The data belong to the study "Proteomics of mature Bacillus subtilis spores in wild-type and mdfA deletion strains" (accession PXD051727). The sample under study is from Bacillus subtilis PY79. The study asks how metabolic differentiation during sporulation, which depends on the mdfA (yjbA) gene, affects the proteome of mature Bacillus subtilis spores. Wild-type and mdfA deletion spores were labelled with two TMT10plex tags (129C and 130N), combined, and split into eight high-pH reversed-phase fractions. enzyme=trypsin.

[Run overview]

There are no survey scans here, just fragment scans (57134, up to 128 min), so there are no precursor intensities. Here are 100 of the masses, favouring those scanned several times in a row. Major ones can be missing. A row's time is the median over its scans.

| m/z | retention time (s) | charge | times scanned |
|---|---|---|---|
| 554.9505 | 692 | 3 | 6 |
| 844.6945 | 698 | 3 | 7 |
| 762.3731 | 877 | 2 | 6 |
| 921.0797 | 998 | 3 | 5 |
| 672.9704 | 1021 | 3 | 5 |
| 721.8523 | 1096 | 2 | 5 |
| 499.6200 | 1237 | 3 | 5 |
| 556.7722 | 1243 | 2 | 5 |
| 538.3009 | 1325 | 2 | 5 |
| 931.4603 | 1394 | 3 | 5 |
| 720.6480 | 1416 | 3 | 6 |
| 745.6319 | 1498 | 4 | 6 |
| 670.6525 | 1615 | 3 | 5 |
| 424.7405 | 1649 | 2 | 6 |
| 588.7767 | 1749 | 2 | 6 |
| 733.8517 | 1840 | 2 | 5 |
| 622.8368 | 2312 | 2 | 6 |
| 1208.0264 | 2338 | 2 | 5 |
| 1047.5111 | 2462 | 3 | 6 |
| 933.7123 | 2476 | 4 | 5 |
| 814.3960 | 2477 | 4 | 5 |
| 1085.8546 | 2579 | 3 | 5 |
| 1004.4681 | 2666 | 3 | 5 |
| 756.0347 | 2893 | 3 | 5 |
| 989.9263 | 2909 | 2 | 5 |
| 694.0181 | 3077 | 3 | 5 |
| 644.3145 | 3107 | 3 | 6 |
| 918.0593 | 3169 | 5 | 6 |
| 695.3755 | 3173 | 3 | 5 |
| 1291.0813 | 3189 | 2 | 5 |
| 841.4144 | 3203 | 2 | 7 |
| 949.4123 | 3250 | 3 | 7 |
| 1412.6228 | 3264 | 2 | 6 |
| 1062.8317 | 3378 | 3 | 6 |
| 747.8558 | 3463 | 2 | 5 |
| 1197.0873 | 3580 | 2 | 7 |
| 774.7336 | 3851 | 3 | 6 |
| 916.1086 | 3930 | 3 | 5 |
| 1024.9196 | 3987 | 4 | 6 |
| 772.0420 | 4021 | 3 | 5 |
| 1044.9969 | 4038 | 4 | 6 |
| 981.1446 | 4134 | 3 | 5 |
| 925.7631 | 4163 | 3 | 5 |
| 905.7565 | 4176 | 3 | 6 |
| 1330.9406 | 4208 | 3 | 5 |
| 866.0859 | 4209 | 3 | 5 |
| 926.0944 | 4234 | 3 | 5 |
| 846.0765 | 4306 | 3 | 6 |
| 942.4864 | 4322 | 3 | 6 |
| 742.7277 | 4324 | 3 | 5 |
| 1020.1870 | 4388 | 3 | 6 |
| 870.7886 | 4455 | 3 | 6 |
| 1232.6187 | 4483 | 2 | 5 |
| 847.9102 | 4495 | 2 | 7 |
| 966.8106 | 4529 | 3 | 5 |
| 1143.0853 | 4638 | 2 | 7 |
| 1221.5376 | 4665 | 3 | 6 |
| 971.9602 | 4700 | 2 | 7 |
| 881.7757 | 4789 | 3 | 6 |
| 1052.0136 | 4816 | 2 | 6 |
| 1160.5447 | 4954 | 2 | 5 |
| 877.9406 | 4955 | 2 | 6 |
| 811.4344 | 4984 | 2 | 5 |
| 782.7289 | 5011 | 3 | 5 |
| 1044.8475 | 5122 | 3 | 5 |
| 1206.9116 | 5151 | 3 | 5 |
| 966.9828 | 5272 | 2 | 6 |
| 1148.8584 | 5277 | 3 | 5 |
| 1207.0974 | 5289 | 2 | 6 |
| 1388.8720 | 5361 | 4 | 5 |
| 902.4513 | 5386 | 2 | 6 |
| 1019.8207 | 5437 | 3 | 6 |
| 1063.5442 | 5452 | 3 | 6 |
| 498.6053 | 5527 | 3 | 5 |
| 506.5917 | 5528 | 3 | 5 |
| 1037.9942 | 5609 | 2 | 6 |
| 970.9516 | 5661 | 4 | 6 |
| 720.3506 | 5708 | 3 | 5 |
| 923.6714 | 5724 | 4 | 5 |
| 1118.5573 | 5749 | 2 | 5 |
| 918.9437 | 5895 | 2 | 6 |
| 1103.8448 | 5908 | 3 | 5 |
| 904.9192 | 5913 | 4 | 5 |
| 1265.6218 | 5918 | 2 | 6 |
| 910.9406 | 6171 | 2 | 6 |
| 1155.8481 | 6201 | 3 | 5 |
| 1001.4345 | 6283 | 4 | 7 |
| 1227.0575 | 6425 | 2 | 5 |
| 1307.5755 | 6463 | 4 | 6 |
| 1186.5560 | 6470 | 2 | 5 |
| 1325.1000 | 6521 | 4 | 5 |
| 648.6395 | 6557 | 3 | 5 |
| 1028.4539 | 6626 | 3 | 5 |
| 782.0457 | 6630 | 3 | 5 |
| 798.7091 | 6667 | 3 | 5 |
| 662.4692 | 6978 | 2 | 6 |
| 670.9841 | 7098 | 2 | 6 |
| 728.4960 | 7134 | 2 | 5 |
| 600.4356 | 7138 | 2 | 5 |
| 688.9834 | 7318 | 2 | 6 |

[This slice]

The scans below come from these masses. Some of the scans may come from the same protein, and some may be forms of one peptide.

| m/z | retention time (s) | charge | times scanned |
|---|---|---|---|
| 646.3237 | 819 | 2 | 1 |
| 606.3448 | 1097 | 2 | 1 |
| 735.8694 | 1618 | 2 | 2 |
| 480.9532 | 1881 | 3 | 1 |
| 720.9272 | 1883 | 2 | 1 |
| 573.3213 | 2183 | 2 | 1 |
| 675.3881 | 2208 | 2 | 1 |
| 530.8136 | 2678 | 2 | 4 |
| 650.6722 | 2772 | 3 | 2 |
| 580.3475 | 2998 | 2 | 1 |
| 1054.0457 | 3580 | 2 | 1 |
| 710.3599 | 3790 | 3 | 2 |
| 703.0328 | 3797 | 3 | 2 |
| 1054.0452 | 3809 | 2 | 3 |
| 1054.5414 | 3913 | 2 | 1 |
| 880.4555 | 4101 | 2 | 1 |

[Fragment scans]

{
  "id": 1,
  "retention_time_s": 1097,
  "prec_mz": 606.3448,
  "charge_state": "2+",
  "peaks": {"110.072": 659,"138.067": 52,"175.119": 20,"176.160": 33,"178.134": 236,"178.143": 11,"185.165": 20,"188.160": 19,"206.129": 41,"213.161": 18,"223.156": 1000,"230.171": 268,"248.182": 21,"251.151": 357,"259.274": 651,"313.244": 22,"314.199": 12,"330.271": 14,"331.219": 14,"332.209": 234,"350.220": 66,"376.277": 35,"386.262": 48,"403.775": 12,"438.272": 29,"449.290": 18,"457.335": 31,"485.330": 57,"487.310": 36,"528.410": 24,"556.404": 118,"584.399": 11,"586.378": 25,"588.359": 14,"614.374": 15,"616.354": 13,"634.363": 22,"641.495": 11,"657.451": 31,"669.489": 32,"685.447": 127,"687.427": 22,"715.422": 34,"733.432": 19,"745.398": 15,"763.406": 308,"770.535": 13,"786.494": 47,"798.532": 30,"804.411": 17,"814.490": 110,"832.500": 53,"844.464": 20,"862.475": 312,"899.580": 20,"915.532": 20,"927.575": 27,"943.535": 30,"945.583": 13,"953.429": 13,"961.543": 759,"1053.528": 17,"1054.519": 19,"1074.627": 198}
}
Proposed peptide: HIVVK[TMT6plex]EEE [almost certain]
Source protein: Small ribosomal subunit protein bS6 (rpsF, P21468)
Peak identities: [(110.072, "Imm-H"), (185.165, "internal IV-CO"), (213.161, "internal IV"), (223.156, "a2"), (230.171, "cleaved tag"), (251.151, "b2"), (332.209, "b3-H2O"), (350.220, "b3"), (403.775, "b5++"), (449.290, "b4"), (457.335, "internal VK[TMT6plex]"), (487.310, "internal K[TMT6plex]E"), (556.404, "internal VVK[TMT6plex]"), (586.378, "internal VK[TMT6plex]E"), (616.354, "internal K[TMT6plex]EE"), (669.489, "internal IVVK[TMT6plex]"), (685.447, "internal VVK[TMT6plex]E"), (715.422, "internal VK[TMT6plex]EE"), (745.398, "y4-H2O"), (763.406, "y4"), (844.464, "y5-H2O"), (862.475, "y5"), (943.535, "y6-H2O"), (961.543, "y6"), (1074.627, "y7")]

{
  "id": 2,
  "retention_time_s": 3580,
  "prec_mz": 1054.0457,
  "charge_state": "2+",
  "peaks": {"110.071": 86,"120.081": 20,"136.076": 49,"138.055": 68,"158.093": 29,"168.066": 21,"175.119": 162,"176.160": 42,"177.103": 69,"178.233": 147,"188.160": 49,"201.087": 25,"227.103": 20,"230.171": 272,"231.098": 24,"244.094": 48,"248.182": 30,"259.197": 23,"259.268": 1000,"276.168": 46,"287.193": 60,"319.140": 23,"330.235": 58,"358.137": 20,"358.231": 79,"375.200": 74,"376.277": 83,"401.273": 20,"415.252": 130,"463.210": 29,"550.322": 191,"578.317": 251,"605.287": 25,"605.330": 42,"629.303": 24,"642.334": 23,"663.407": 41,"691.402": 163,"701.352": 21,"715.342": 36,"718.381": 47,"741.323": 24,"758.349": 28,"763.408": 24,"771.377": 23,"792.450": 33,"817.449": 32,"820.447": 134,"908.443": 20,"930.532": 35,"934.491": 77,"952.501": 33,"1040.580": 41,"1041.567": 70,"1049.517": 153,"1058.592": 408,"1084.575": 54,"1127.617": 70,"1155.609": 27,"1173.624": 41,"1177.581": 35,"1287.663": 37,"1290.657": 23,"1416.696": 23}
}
Proposed peptide: [TMT6plex]-GAGYIENDQLVLTEAER [almost certain]
Source protein: Small, acid-soluble spore protein O (sspO, P71031)
Peak identities: [(136.076, "Imm-Y"), (158.093, "y1-NH3"), (175.119, "y1"), (201.087, "internal EA"), (230.171, "cleaved tag"), (231.098, "internal TE"), (244.094, "internal EN"), (259.197, "a1"), (287.193, "b1"), (330.235, "a2"), (358.137, "internal NDQ"), (358.231, "b2"), (375.200, "y3"), (415.252, "b3"), (550.322, "a4"), (578.317, "b4"), (605.287, "y5"), (663.407, "a5"), (691.402, "b5"), (701.352, "y6-NH3"), (718.381, "y6"), (792.450, "a6"), (817.449, "y7"), (820.447, "b6"), (930.532, "y8"), (934.491, "b7"), (1040.580, "y9-H2O"), (1041.567, "y9-NH3"), (1049.517, "b8"), (1058.592, "y9"), (1155.609, "y10-H2O"), (1173.624, "y10"), (1177.581, "b9"), (1287.663, "y11"), (1290.657, "b10"), (1416.696, "y12")]

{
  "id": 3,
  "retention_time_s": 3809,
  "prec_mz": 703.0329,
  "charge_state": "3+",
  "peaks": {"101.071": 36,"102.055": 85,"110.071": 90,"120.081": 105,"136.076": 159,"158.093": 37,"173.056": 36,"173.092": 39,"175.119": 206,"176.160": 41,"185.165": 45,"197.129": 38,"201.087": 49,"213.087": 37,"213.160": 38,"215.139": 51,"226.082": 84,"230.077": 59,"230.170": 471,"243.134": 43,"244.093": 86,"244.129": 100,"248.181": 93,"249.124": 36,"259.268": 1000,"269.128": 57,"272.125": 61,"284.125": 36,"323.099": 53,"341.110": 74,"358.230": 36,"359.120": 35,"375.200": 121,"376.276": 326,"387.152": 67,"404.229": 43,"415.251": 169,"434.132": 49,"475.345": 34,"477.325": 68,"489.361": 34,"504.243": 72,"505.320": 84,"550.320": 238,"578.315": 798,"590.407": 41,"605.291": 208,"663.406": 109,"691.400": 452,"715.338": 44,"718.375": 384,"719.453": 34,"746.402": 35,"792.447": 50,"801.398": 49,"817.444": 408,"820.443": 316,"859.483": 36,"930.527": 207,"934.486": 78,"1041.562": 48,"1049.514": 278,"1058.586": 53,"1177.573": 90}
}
The same neutral mass as scan 2, at another charge, but 4 min later. Recurring here: scan 2's b9, y1, y3, y5, y6, y7, y8 and y9.
Proposed peptide: [TMT6plex]-GAGYIENDQLVLTEAER [almost certain]
Source protein: Small, acid-soluble spore protein O (sspO, P71031)
Peak identities: [(101.071, "Imm-Q"), (102.055, "Imm-E"), (136.076, "Imm-Y"), (158.093, "y1-NH3"), (173.092, "internal EA-CO"), (175.119, "y1"), (185.165, "internal LV-CO"), (197.129, "internal LT-H2O"), (201.087, "internal EA"), (213.160, "internal LV"), (215.139, "internal LT"), (226.082, "internal EN-H2O"), (230.077, "internal ND"), (230.170, "cleaved tag"), (243.134, "internal IE"), (244.093, "internal EN"), (341.110, "internal END-H2O"), (358.230, "b2"), (359.120, "internal END"), (375.200, "y3"), (415.251, "b3"), (504.243, "y4"), (550.320, "a4"), (578.315, "b4"), (605.291, "y5"), (663.406, "a5"), (691.400, "b5"), (718.375, "y6"), (792.447, "a6"), (817.444, "y7"), (820.443, "b6"), (930.527, "y8"), (934.486, "b7"), (1041.562, "y9-NH3"), (1049.514, "b8"), (1058.586, "y9"), (1177.573, "b9")]

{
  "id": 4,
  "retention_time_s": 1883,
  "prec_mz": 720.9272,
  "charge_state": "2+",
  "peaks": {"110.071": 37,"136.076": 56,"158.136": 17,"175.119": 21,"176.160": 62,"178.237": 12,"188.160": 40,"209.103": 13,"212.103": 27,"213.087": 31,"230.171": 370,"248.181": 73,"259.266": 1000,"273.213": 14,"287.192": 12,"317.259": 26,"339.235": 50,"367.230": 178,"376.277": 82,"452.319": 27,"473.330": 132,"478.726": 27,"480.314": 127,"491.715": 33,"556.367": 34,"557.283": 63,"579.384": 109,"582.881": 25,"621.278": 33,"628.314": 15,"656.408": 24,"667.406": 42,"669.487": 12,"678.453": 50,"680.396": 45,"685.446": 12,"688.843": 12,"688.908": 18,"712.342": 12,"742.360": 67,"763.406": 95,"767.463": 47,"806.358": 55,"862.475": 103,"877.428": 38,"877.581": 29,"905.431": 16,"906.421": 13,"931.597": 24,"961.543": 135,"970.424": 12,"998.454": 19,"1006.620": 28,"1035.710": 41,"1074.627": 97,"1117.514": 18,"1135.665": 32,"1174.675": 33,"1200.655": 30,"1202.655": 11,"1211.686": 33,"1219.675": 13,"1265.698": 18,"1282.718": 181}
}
Compared with scan 1, this peptide measures about 229.16 Da heavier. Shared peaks include scan 1's y4, y5, y6 and y7. Shifted by that mass: scan 1's b2 to 480.314, b3 to 579.384, b4 to 678.453.
Proposed peptide: [TMT6plex]-HIVVK[TMT6plex]EEE [almost certain]
Source protein: Small ribosomal subunit protein bS6 (rpsF, P21468)
Peak identities: [(110.071, "Imm-H"), (230.171, "cleaved tag"), (339.235, "a1"), (367.230, "b1"), (452.319, "a2"), (480.314, "b2"), (579.384, "b3"), (582.881, "b6++"), (669.487, "internal IVVK[TMT6plex]"), (678.453, "b4"), (685.446, "internal VVK[TMT6plex]E"), (763.406, "y4"), (862.475, "y5"), (961.543, "y6"), (1035.710, "b5"), (1074.627, "y7")]

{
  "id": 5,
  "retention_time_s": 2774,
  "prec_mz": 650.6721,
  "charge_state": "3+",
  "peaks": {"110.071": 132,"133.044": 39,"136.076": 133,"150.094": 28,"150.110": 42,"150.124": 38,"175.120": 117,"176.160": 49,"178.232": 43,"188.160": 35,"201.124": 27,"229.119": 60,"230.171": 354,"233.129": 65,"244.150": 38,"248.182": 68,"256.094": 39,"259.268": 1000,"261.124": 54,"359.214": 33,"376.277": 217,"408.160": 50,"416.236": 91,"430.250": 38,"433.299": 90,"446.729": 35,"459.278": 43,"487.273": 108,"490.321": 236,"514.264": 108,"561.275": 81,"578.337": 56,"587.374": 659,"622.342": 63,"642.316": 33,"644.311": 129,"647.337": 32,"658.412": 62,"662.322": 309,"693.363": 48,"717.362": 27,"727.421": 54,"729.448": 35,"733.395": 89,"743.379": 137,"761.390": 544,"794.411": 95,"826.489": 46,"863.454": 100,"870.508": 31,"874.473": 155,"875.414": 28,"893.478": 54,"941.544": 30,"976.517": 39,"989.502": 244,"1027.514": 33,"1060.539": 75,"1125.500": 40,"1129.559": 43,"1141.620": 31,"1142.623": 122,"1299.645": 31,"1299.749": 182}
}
Proposed peptide: [TMT6plex]-SDETVLDAC[Carbamidomethyl]AAPGGK[TMT6plex] as its M+1 isotope [almost certain]
Source protein: Probable ribosomal RNA small subunit methyltransferase B (rsmB, P94464)
Peak identities: [(133.044, "Imm-C(cam)"), (201.124, "internal TV"), (229.119, "internal LD"), (230.171, "cleaved tag"), (376.277, "y1"), (433.299, "y2"), (490.321, "y3"), (561.275, "b3"), (587.374, "y4"), (644.311, "b4-H2O"), (658.412, "y5"), (662.322, "b4"), (729.448, "y6"), (733.395, "a5"), (743.379, "b5-H2O"), (761.390, "b5"), (874.473, "b6"), (989.502, "b7"), (1060.539, "b8")]

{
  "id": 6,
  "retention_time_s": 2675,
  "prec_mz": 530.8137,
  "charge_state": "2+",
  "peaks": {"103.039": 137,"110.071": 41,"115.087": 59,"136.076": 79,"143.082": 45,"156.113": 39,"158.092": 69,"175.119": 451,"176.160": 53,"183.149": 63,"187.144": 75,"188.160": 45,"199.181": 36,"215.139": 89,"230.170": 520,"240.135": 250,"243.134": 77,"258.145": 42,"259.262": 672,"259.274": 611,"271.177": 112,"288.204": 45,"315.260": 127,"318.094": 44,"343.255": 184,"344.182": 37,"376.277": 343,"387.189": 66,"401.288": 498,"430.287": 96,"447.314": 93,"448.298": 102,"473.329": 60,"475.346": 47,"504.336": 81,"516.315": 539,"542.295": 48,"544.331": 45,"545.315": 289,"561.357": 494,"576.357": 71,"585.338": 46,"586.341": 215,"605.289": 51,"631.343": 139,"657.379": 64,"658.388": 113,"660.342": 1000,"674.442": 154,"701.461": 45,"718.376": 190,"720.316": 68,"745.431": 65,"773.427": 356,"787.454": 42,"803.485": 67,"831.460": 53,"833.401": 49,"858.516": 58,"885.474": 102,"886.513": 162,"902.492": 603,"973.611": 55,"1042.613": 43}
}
Proposed peptide: [TMT6plex]-ISDDIIR [almost certain]
Source protein: Small ribosomal subunit protein bS6 (rpsF, P21468)
Peak identities: [(158.092, "y1-NH3"), (175.119, "y1"), (230.170, "cleaved tag"), (271.177, "y2-NH3"), (288.204, "y2"), (315.260, "a1"), (318.094, "internal SDD"), (343.255, "b1"), (401.288, "y3"), (430.287, "b2"), (516.315, "y4"), (545.315, "b3"), (631.343, "y5"), (660.342, "b4"), (718.376, "y6"), (745.431, "a5"), (773.427, "b5"), (858.516, "a6"), (886.513, "b6")]

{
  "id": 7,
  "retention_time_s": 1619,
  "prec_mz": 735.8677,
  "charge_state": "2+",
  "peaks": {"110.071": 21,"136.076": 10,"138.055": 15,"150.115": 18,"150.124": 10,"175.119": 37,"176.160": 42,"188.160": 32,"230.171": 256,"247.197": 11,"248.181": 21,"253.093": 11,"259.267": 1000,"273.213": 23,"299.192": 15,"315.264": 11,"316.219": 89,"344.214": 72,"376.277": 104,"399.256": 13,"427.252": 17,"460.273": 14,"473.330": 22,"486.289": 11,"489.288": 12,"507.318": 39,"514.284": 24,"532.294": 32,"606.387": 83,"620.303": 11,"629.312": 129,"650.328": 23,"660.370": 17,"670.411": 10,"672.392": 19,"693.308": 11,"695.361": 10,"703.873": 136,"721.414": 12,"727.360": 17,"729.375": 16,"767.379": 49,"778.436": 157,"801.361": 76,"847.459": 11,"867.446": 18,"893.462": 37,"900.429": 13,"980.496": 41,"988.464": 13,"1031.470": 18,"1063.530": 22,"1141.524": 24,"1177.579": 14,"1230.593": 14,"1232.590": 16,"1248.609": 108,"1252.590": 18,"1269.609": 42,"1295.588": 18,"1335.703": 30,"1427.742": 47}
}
Proposed peptide: [TMT6plex]-NM[Oxidation]SN[Deamidated]GDVMK[TMT6plex] [almost certain]
Source protein: Peptidyl-prolyl cis-trans isomerase B (ppiB, P35137)
Peak identities: [(230.171, "cleaved tag"), (316.219, "a1"), (344.214, "b1"), (376.277, "y1"), (427.252, "b2-CH4SO"), (507.318, "y2"), (514.284, "b3-CH4SO"), (606.387, "y3"), (629.312, "b4-CH4SO"), (693.308, "b4"), (703.873, "parent-CH4SO++"), (721.414, "y4"), (727.360, "parent-NH3++"), (778.436, "y5"), (801.361, "b6-CH4SO"), (893.462, "y6"), (900.429, "b7-CH4SO"), (980.496, "y7"), (1031.470, "b8-CH4SO"), (1063.530, "y8-CH4SO")]

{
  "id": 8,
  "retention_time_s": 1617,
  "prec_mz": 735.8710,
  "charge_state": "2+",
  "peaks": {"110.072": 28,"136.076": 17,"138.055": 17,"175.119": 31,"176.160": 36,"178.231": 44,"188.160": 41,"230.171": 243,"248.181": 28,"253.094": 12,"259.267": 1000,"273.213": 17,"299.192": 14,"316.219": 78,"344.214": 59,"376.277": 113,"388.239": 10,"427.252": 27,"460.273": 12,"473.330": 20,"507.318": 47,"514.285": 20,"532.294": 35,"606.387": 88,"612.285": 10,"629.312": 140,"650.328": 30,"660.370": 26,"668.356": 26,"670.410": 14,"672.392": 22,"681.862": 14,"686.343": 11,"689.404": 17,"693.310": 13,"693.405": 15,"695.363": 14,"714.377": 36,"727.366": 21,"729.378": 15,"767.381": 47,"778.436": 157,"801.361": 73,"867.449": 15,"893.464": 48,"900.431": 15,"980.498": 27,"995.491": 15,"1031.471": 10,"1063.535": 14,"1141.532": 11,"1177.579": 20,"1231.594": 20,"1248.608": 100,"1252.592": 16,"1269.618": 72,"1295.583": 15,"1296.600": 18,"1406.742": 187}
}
The same precursor as scan 7 and at about the same time. Recurring here: scan 7's b1, b4, y1, y2, y3, y5, y6 and y7.
Proposed peptide: [TMT6plex]-NM[Oxidation]SN[Deamidated]GDVMK[TMT6plex] [almost certain]
Source protein: Peptidyl-prolyl cis-trans isomerase B (ppiB, P35137)
Peak identities: [(230.171, "cleaved tag"), (316.219, "a1"), (344.214, "b1"), (376.277, "y1"), (427.252, "b2-CH4SO"), (507.318, "y2"), (514.285, "b3-CH4SO"), (606.387, "y3"), (629.312, "b4-CH4SO"), (693.310, "b4"), (727.366, "parent-NH3++"), (778.436, "y5"), (801.361, "b6-CH4SO"), (893.464, "y6"), (900.431, "b7-CH4SO"), (980.498, "y7"), (1031.471, "b8-CH4SO"), (1063.535, "y8-CH4SO")]

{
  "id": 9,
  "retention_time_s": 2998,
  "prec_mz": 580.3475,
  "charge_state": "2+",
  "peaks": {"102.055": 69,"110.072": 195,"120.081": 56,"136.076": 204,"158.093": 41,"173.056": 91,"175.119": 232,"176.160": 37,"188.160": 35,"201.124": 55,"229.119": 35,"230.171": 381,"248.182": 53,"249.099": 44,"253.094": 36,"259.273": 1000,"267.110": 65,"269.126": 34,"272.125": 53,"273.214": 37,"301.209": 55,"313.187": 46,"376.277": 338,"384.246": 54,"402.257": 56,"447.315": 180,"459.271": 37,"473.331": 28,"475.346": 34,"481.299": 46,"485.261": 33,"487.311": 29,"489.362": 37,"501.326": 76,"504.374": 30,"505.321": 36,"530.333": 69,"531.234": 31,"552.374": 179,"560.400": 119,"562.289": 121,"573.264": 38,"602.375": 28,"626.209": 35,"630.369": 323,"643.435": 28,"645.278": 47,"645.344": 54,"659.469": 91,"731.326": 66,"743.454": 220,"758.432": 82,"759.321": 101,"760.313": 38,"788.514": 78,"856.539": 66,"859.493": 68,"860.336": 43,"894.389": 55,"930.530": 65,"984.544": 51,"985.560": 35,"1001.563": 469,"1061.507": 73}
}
Proposed peptide: [TMT6plex]-ATVELLER [almost certain]
Source protein: Lactate utilization protein A (lutA, O07020)
Peak identities: [(102.055, "Imm-E"), (158.093, "y1-NH3"), (175.119, "y1"), (230.171, "cleaved tag"), (273.214, "a1"), (301.209, "b1"), (384.246, "b2-H2O"), (402.257, "b2"), (473.331, "a3"), (485.261, "internal ELLE"), (501.326, "b3"), (530.333, "y4"), (602.375, "a4"), (630.369, "b4"), (743.454, "b5"), (856.539, "b6"), (859.493, "y7")]

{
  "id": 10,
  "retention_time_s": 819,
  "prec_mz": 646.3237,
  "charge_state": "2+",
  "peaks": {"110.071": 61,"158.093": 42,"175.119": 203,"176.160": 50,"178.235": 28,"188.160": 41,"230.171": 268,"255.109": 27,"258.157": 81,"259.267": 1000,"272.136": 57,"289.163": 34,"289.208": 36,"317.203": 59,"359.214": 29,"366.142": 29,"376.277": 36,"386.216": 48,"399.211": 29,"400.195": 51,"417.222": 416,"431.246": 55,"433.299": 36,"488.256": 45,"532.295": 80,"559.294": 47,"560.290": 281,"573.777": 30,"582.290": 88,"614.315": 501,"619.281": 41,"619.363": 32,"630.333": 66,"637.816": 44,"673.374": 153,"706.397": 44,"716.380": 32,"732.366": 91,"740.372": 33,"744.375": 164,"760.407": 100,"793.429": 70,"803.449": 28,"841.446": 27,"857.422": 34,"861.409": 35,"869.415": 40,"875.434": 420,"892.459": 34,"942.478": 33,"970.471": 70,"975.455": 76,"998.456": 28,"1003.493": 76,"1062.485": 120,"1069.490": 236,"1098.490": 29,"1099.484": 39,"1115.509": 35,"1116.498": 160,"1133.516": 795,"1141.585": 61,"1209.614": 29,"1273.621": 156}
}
Proposed peptide: [TMT6plex]-SNELSDQNR [almost certain]
Source protein: Probable ribosomal RNA small subunit methyltransferase B (rsmB, P94464)
Peak identities: [(158.093, "y1-NH3"), (175.119, "y1"), (230.171, "cleaved tag"), (272.136, "y2-NH3"), (289.163, "y2"), (289.208, "a1"), (317.203, "b1"), (399.211, "y3-H2O"), (400.195, "y3-NH3"), (417.222, "y3"), (431.246, "b2"), (532.295, "a3"), (560.290, "b3"), (619.281, "y5"), (637.816, "parent-NH3++"), (673.374, "b4"), (732.366, "y6"), (760.407, "b5"), (857.422, "b6-H2O"), (861.409, "y7"), (875.434, "b6"), (975.455, "y8"), (1003.493, "b7")]

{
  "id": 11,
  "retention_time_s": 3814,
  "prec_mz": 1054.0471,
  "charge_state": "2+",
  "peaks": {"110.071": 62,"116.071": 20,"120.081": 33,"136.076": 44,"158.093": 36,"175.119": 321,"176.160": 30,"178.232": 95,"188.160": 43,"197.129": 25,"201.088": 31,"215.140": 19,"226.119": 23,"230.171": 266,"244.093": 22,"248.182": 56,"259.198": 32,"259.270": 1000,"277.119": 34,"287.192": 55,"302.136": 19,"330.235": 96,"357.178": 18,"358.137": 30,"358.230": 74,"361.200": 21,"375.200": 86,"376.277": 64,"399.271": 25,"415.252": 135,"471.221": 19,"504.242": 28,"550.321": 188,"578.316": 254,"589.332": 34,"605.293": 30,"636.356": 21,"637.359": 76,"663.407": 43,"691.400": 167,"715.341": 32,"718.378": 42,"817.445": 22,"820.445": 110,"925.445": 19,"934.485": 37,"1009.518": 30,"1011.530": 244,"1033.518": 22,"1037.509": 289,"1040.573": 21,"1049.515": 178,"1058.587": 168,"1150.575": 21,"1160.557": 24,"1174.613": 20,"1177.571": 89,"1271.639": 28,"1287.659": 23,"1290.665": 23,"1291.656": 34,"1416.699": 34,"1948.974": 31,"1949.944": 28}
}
The same neutral mass as scan 3, in a different charge state and at about the same time. Recurring here: scan 3's b9, y1, y3, y4, y5, y6, y7 and y9.
Proposed peptide: [TMT6plex]-GAGYIENDQLVLTEAER [almost certain]
Source protein: Small, acid-soluble spore protein O (sspO, P71031)
Peak identities: [(136.076, "Imm-Y"), (158.093, "y1-NH3"), (175.119, "y1"), (197.129, "internal LT-H2O"), (201.088, "internal EA"), (215.140, "internal LT"), (230.171, "cleaved tag"), (244.093, "internal EN"), (259.198, "a1"), (287.192, "b1"), (302.136, "internal TEA"), (330.235, "a2"), (357.178, "internal IEN"), (358.137, "internal NDQ"), (358.230, "b2"), (375.200, "y3"), (415.252, "b3"), (471.221, "internal NDQL"), (504.242, "y4"), (550.321, "a4"), (578.316, "b4"), (605.293, "y5"), (663.407, "a5"), (691.400, "b5"), (718.378, "y6"), (817.445, "y7"), (820.445, "b6"), (934.485, "b7"), (1040.573, "y9-H2O"), (1049.515, "b8"), (1058.587, "y9"), (1177.571, "b9"), (1287.659, "y11"), (1290.665, "b10"), (1416.699, "y12")]

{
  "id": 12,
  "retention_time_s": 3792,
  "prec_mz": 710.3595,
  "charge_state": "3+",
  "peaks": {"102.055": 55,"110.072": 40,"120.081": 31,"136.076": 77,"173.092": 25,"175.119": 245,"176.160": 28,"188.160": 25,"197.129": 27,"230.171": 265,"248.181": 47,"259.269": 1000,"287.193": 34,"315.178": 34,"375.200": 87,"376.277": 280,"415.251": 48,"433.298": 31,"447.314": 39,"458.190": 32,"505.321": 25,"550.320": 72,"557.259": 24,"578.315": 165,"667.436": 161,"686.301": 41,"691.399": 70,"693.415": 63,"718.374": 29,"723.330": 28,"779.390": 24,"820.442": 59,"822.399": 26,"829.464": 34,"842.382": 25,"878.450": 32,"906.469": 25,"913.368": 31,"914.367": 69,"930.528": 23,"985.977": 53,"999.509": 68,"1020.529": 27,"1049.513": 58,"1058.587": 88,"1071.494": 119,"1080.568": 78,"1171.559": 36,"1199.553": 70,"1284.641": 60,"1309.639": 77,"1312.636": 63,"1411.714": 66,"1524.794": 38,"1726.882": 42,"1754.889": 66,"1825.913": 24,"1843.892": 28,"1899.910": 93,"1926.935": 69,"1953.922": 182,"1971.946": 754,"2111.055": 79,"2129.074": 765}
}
Compared with scan 11, the neutral mass is about 21.98 Da heavier. Shared peaks include that scan's b3, b4, b5, b6, y1, y3, y6 and y9. Moved by the same mass: scan 11's b8 to 1071.494, b9 to 1199.553, b10 to 1312.636, y11 to 1309.639.
Proposed peptide: [TMT6plex]-GAGYIENDQLVLTEAER, carrying a sodium ion in place of a proton (+21.982 Da) at an undetermined site [highly likely]
Source protein: Small, acid-soluble spore protein O (sspO, P71031)
Peak identities: [(102.055, "Imm-E"), (136.076, "Imm-Y"), (175.119, "y1"), (230.171, "cleaved tag"), (287.193, "b1"), (375.200, "y3"), (415.251, "b3"), (550.320, "a4"), (578.315, "b4"), (691.399, "b5"), (718.374, "y6"), (820.442, "b6"), (930.528, "y8"), (1058.587, "y9"), (1071.494, "b8"), (1171.559, "a9"), (1199.553, "b9"), (1284.641, "a10"), (1309.639, "y11"), (1312.636, "b10"), (1411.714, "b11"), (1524.794, "b12"), (1726.882, "a14"), (1754.889, "b14"), (1825.913, "b15"), (2129.074, "parent")]

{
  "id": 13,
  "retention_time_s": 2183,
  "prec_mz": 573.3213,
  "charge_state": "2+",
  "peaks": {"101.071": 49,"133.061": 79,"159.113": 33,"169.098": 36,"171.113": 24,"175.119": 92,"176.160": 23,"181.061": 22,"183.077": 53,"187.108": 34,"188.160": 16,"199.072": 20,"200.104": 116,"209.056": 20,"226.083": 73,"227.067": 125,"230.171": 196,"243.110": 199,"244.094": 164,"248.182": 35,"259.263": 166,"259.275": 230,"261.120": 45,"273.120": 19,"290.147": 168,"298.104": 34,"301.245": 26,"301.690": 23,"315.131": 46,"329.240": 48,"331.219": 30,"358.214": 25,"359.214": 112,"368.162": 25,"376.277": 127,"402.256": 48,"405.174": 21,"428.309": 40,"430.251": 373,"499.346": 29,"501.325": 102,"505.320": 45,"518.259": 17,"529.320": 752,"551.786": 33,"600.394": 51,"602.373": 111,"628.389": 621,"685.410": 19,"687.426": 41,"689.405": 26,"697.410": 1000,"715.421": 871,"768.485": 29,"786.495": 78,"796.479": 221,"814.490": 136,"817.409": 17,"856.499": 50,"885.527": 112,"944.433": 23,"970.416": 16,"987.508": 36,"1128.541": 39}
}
Proposed peptide: [TMT6plex]-EAVVSVAQN [almost certain]
Source protein: Ketol-acid reductoisomerase (NADP(+)) (ilvC, P37253)
Peak identities: [(101.071, "Imm-Q"), (133.061, "y1"), (159.113, "internal VS-CO"), (169.098, "internal VS-H2O"), (171.113, "internal AV"), (187.108, "internal VS"), (200.104, "internal AQ"), (230.171, "cleaved tag"), (243.110, "y2-H2O"), (244.094, "y2-NH3"), (261.120, "y2"), (315.131, "y3-NH3"), (331.219, "a1"), (359.214, "b1"), (402.256, "a2"), (430.251, "b2"), (501.325, "a3"), (518.259, "y5"), (529.320, "b3"), (600.394, "a4"), (628.389, "b4"), (687.426, "a5"), (697.410, "b5-H2O"), (715.421, "b5"), (786.495, "a6"), (796.479, "b6-H2O"), (814.490, "b6"), (885.527, "b7")]

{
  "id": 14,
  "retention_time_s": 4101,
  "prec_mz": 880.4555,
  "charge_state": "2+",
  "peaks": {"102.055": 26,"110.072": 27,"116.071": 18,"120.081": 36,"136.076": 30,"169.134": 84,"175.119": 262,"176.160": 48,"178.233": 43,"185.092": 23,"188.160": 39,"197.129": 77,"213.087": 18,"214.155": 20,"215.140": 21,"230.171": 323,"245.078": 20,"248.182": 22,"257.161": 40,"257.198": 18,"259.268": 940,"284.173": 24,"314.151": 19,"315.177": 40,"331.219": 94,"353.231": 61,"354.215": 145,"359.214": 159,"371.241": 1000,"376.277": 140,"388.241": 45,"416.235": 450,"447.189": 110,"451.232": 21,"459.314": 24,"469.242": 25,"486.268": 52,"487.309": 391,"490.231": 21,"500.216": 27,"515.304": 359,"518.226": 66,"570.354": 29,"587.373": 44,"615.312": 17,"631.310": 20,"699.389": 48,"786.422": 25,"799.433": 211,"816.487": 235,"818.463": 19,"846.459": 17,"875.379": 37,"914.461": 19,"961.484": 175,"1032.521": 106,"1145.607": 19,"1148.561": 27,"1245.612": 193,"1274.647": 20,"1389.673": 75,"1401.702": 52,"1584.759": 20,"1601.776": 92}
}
Proposed peptide: [TMT6plex]-EGVPSFDAIEDPVR [almost certain]
Source protein: Probable ribosomal RNA small subunit methyltransferase B (rsmB, P94464)
Peak identities: [(102.055, "Imm-E"), (120.081, "Imm-F"), (169.134, "internal VP-CO"), (175.119, "y1"), (185.092, "internal PS"), (197.129, "internal VP"), (213.087, "internal DP"), (230.171, "cleaved tag"), (245.078, "internal ED"), (257.161, "y2-NH3"), (331.219, "a1"), (353.231, "y3-H2O"), (354.215, "y3-NH3"), (359.214, "b1"), (371.241, "y3"), (388.241, "a2"), (416.235, "b2"), (447.189, "internal PSFD"), (469.242, "y4-NH3"), (486.268, "y4"), (487.309, "a3"), (515.304, "b3"), (518.226, "internal PSFDA"), (615.312, "y5"), (631.310, "internal PSFDAI"), (699.389, "b5"), (799.433, "y7"), (818.463, "a6"), (846.459, "b6"), (914.461, "y8"), (961.484, "b7"), (1032.521, "b8"), (1145.607, "b9"), (1148.561, "y10"), (1245.612, "y11"), (1274.647, "b10"), (1389.673, "b11"), (1401.702, "y13")]

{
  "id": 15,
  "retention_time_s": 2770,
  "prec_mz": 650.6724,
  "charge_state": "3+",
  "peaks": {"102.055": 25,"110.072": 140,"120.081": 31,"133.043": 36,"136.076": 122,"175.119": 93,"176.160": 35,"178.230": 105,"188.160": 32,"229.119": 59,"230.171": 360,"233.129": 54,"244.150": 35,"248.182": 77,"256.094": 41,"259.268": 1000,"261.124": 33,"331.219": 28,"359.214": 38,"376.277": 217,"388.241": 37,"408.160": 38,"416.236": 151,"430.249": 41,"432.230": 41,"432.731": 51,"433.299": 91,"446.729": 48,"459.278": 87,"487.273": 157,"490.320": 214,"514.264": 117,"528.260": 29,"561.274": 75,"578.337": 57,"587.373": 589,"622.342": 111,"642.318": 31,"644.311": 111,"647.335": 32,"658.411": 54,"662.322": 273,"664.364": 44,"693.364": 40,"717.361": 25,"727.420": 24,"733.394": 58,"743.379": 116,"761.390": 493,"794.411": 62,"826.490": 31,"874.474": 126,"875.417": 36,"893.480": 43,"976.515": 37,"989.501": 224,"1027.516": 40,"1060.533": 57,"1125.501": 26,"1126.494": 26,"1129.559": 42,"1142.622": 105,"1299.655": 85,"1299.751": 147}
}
Proposed peptide: [TMT6plex]-SDETVLDAC[Carbamidomethyl]AAPGGK[TMT6plex] as its M+1 isotope [almost certain]
Source protein: Probable ribosomal RNA small subunit methyltransferase B (rsmB, P94464)
Peak identities: [(102.055, "Imm-E"), (133.043, "Imm-C(cam)"), (230.171, "cleaved tag"), (376.277, "y1"), (432.230, "b2"), (433.299, "y2"), (490.320, "y3"), (561.274, "b3"), (587.373, "y4"), (644.311, "b4-H2O"), (658.411, "y5"), (662.322, "b4"), (733.394, "a5"), (743.379, "b5-H2O"), (761.390, "b5"), (874.474, "b6"), (989.501, "b7"), (1060.533, "b8")]

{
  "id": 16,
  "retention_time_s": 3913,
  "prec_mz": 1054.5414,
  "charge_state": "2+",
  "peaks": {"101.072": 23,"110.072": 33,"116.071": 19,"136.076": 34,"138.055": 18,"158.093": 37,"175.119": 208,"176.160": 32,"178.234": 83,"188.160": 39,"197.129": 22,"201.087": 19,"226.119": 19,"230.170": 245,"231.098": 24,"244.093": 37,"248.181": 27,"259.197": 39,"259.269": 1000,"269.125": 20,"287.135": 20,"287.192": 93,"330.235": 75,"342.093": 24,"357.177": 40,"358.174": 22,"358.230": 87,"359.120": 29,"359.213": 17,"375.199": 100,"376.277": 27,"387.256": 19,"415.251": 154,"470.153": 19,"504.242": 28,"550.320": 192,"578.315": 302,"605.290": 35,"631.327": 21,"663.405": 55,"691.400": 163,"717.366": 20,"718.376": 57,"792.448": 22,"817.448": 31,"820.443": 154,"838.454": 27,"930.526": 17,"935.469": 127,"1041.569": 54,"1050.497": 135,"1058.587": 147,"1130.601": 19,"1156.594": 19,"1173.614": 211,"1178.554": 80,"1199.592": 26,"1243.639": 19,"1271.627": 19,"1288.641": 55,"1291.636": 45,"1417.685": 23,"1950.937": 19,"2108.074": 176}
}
Relative to scan 11, the neutral mass is about 0.99 Da heavier. Recurring here: that scan's b6, y1, y3, y4, y5, y6, y7 and y9. Moved by the same mass: scan 11's b7 to 935.469, b8 to 1050.497, b9 to 1178.554, b10 to 1291.636, y11 to 1288.641.
Proposed peptide: [TMT6plex]-GAGYIEN[Deamidated]DQLVLTEAER [almost certain]
Source protein: Small, acid-soluble spore protein O (sspO, P71031)
Peak identities: [(101.072, "Imm-Q"), (136.076, "Imm-Y"), (158.093, "y1-NH3"), (175.119, "y1"), (201.087, "internal EA"), (230.170, "cleaved tag"), (231.098, "internal TE"), (244.093, "internal DQ"), (259.197, "a1"), (287.135, "y2-NH3"), (287.192, "b1"), (330.235, "a2"), (357.177, "internal DQL"), (358.174, "y3-NH3"), (358.230, "b2"), (359.120, "internal N[Deamidated]DQ"), (375.199, "y3"), (387.256, "a3"), (415.251, "b3"), (504.242, "y4"), (550.320, "a4"), (578.315, "b4"), (605.290, "y5"), (663.405, "a5"), (691.400, "b5"), (718.376, "y6"), (792.448, "a6"), (817.448, "y7"), (820.443, "b6"), (930.526, "y8"), (935.469, "b7"), (1041.569, "y9-NH3"), (1050.497, "b8"), (1058.587, "y9"), (1156.594, "y10-NH3"), (1173.614, "y10"), (1178.554, "b9"), (1288.641, "y11"), (1291.636, "b10"), (1417.685, "y12"), (2108.074, "parent")]

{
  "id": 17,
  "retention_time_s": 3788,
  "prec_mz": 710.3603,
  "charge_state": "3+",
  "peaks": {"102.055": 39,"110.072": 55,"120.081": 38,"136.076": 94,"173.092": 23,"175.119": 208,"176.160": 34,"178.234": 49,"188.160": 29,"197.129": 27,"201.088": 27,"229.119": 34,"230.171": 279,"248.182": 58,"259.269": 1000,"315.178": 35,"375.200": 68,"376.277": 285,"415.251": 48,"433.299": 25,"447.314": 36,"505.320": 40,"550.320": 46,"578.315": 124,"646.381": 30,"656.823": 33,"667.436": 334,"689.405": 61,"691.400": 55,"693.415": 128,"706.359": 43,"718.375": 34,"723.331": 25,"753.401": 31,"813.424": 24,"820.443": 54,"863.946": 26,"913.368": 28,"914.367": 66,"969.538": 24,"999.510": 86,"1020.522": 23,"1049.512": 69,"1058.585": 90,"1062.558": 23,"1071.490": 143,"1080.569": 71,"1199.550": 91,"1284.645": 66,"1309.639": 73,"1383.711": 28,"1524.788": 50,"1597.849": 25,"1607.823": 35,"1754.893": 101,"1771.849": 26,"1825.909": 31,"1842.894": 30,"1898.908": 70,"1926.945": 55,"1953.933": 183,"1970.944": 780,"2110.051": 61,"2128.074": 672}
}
The same precursor as scan 12 and at about the same time. Shared peaks include that scan's b12, b14, b15, y1, y3, y6, y9 and y11.
Proposed peptide: [TMT6plex]-GAGYIENDQLVLTEAER and a sodium ion in place of a proton (+21.982 Da), position not fixed by the fragments [highly likely]
Source protein: Small, acid-soluble spore protein O (sspO, P71031)
Peak identities: [(102.055, "Imm-E"), (136.076, "Imm-Y"), (175.119, "y1"), (230.171, "cleaved tag"), (375.200, "y3"), (415.251, "b3"), (550.320, "a4"), (578.315, "b4"), (691.400, "b5"), (718.375, "y6"), (820.443, "b6"), (1058.585, "y9"), (1071.490, "b8"), (1199.550, "b9"), (1309.639, "y11"), (1524.788, "b12"), (1607.823, "b13-H2O"), (1754.893, "b14"), (1771.849, "y15"), (1825.909, "b15"), (1842.894, "y16")]

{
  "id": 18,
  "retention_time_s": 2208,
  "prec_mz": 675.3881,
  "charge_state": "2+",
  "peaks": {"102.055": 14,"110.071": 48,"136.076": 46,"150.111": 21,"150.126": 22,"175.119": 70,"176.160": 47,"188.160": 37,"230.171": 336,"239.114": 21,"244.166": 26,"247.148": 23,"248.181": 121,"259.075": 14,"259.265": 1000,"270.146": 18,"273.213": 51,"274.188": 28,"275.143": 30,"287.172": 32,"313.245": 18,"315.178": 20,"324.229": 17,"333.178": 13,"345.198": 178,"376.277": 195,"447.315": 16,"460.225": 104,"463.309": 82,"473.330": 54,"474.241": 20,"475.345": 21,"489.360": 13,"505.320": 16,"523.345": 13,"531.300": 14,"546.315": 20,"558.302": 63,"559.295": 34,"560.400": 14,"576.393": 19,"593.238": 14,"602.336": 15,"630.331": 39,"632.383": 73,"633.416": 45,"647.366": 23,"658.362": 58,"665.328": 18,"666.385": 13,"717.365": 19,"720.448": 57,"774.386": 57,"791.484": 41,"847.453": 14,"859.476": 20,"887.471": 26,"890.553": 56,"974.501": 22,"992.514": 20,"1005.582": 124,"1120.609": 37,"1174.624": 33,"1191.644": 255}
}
Proposed peptide: [TMT6plex]-N[Deamidated]DVASGISK[TMT6plex] [almost certain]
Source protein: Orotate phosphoribosyltransferase (pyrE, P25972)
Peak identities: [(230.171, "cleaved tag"), (345.198, "b1"), (376.277, "y1"), (460.225, "b2"), (463.309, "y2"), (531.300, "a3"), (559.295, "b3"), (576.393, "y3"), (602.336, "a4"), (630.331, "b4"), (633.416, "y4"), (666.385, "parent-H2O++"), (717.365, "b5"), (720.448, "y5"), (774.386, "b6"), (791.484, "y6"), (859.476, "a7"), (887.471, "b7"), (890.553, "y7"), (974.501, "b8"), (1005.582, "y8")]

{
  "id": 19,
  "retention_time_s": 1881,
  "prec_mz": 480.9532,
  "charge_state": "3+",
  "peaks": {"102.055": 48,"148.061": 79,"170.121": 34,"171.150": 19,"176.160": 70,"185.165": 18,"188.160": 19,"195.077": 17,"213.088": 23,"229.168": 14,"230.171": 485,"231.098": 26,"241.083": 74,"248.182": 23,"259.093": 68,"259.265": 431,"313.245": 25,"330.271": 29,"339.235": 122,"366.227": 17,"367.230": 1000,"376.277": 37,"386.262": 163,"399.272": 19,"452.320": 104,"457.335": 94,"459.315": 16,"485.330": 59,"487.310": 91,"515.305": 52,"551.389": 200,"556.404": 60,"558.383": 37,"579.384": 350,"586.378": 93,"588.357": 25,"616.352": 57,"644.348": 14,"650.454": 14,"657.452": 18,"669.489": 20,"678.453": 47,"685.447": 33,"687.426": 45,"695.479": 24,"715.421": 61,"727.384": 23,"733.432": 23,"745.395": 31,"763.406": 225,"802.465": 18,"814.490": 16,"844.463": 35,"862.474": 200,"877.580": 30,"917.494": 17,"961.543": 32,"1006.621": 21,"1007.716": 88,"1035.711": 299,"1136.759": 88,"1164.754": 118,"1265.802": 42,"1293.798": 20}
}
Same neutral mass as scan 4, at another charge and at about the same time. Recurring here: scan 4's b1, b3, b4, b5, y4, y5 and y6.
Proposed peptide: [TMT6plex]-HIVVK[TMT6plex]EEE [almost certain]
Source protein: Small ribosomal subunit protein bS6 (rpsF, P21468)
Peak identities: [(102.055, "Imm-E"), (148.061, "y1"), (230.171, "cleaved tag"), (259.093, "y2-H2O"), (339.235, "a1"), (367.230, "b1"), (452.320, "a2"), (457.335, "internal VK[TMT6plex]"), (459.315, "internal K[TMT6plex]E-CO"), (487.310, "internal K[TMT6plex]E"), (551.389, "a3"), (556.404, "internal VVK[TMT6plex]"), (579.384, "b3"), (586.378, "internal VK[TMT6plex]E"), (616.352, "internal K[TMT6plex]EE"), (650.454, "a4"), (669.489, "internal IVVK[TMT6plex]"), (678.453, "b4"), (685.447, "internal VVK[TMT6plex]E"), (715.421, "internal VK[TMT6plex]EE"), (745.395, "y4-H2O"), (763.406, "y4"), (844.463, "y5-H2O"), (862.474, "y5"), (961.543, "y6"), (1007.716, "a5"), (1035.711, "b5"), (1136.759, "a6"), (1164.754, "b6"), (1265.802, "a7"), (1293.798, "b7")]

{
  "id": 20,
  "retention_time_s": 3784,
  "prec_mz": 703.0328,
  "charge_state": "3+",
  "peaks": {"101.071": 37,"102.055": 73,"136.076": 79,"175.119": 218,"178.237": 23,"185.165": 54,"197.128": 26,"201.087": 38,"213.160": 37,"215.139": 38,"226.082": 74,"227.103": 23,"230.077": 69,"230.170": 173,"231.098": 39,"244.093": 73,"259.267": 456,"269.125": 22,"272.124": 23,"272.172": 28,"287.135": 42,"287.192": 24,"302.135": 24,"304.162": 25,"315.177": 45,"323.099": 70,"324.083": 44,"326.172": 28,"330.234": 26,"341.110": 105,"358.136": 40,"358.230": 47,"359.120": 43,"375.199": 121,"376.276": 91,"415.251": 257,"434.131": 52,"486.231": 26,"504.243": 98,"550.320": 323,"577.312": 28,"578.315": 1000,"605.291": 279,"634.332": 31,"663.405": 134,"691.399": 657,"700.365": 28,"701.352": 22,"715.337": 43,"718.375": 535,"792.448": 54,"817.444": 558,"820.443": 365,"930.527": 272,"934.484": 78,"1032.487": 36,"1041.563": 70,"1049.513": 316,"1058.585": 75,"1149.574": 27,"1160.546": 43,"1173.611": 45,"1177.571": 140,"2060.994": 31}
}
The same neutral mass as scan 2, at another charge, but 3 min later. The peaks in common include that scan's y1, y3, y5, y6, y7, y8, y9 and y10.
Proposed peptide: [TMT6plex]-GAGYIENDQLVLTEAER [almost certain]
Source protein: Small, acid-soluble spore protein O (sspO, P71031)
Peak identities: [(101.071, "Imm-Q"), (102.055, "Imm-E"), (136.076, "Imm-Y"), (175.119, "y1"), (185.165, "internal LV-CO"), (197.128, "internal LT-H2O"), (201.087, "internal EA"), (213.160, "internal LV"), (215.139, "internal LT"), (226.082, "internal EN-H2O"), (230.077, "internal ND"), (230.170, "cleaved tag"), (231.098, "internal TE"), (244.093, "internal EN"), (287.135, "y2-NH3"), (287.192, "b1"), (302.135, "internal TEA"), (304.162, "y2"), (330.234, "a2"), (341.110, "internal END-H2O"), (358.136, "internal NDQ"), (358.230, "b2"), (359.120, "internal END"), (375.199, "y3"), (415.251, "b3"), (486.231, "y4-H2O"), (504.243, "y4"), (550.320, "a4"), (578.315, "b4"), (605.291, "y5"), (663.405, "a5"), (691.399, "b5"), (700.365, "y6-H2O"), (701.352, "y6-NH3"), (718.375, "y6"), (792.448, "a6"), (817.444, "y7"), (820.443, "b6"), (930.527, "y8"), (934.484, "b7"), (1032.487, "b8-NH3"), (1041.563, "y9-NH3"), (1049.513, "b8"), (1058.585, "y9"), (1149.574, "a9"), (1160.546, "b9-NH3"), (1173.611, "y10"), (1177.571, "b9")]

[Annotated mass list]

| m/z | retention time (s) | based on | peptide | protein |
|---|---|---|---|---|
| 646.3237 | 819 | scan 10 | [TMT6plex]-SNELSDQNR | rsmB |
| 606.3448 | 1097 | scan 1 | HIVVK[TMT6plex]EEE | rpsF |
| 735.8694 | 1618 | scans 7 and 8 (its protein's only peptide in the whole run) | [TMT6plex]-NM[Oxidation]SN[Deamidated]GDVMK[TMT6plex] | ppiB (rests on one peptide) |
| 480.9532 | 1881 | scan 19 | [TMT6plex]-HIVVK[TMT6plex]EEE | rpsF |
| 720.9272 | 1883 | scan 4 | [TMT6plex]-HIVVK[TMT6plex]EEE | rpsF |
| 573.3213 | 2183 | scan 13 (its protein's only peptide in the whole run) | [TMT6plex]-EAVVSVAQN | ilvC (rests on one peptide) |
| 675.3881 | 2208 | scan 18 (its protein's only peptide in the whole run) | [TMT6plex]-N[Deamidated]DVASGISK[TMT6plex] | pyrE (rests on one peptide) |
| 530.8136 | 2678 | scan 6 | [TMT6plex]-ISDDIIR | rpsF |
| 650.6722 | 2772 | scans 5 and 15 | [TMT6plex]-SDETVLDAC[Carbamidomethyl]AAPGGK[TMT6plex] as its M+1 isotope | rsmB |
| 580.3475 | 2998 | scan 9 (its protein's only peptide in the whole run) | [TMT6plex]-ATVELLER | lutA (rests on one peptide) |
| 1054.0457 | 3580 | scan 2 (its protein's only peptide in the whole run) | [TMT6plex]-GAGYIENDQLVLTEAER | sspO (rests on one peptide) |
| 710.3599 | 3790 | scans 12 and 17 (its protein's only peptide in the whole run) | [TMT6plex]-GAGYIENDQLVLTEAER with a sodium ion in place of a proton (+21.982 Da) (unlocalised) | sspO (rests on one peptide) |
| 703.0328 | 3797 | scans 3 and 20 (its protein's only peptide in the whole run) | [TMT6plex]-GAGYIENDQLVLTEAER | sspO (rests on one peptide) |
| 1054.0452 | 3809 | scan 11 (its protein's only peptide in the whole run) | [TMT6plex]-GAGYIENDQLVLTEAER | sspO (rests on one peptide) |
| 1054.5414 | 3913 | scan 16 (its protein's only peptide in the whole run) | [TMT6plex]-GAGYIEN[Deamidated]DQLVLTEAER | sspO (rests on one peptide) |
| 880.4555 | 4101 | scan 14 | [TMT6plex]-EGVPSFDAIEDPVR | rsmB |

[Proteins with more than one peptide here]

- Scans 1, 4, 6 and 19: 2 peptides of Small ribosomal subunit protein bS6 (rpsF, P21468). These scans cover residues 81-95 of its 95 residues.
- Scans 5, 10, 14 and 15: 3 peptides of Probable ribosomal RNA small subunit methyltransferase B (rsmB, P94464). These scans cover residues 34-42, 129-142 and 251-265 of its 447 residues.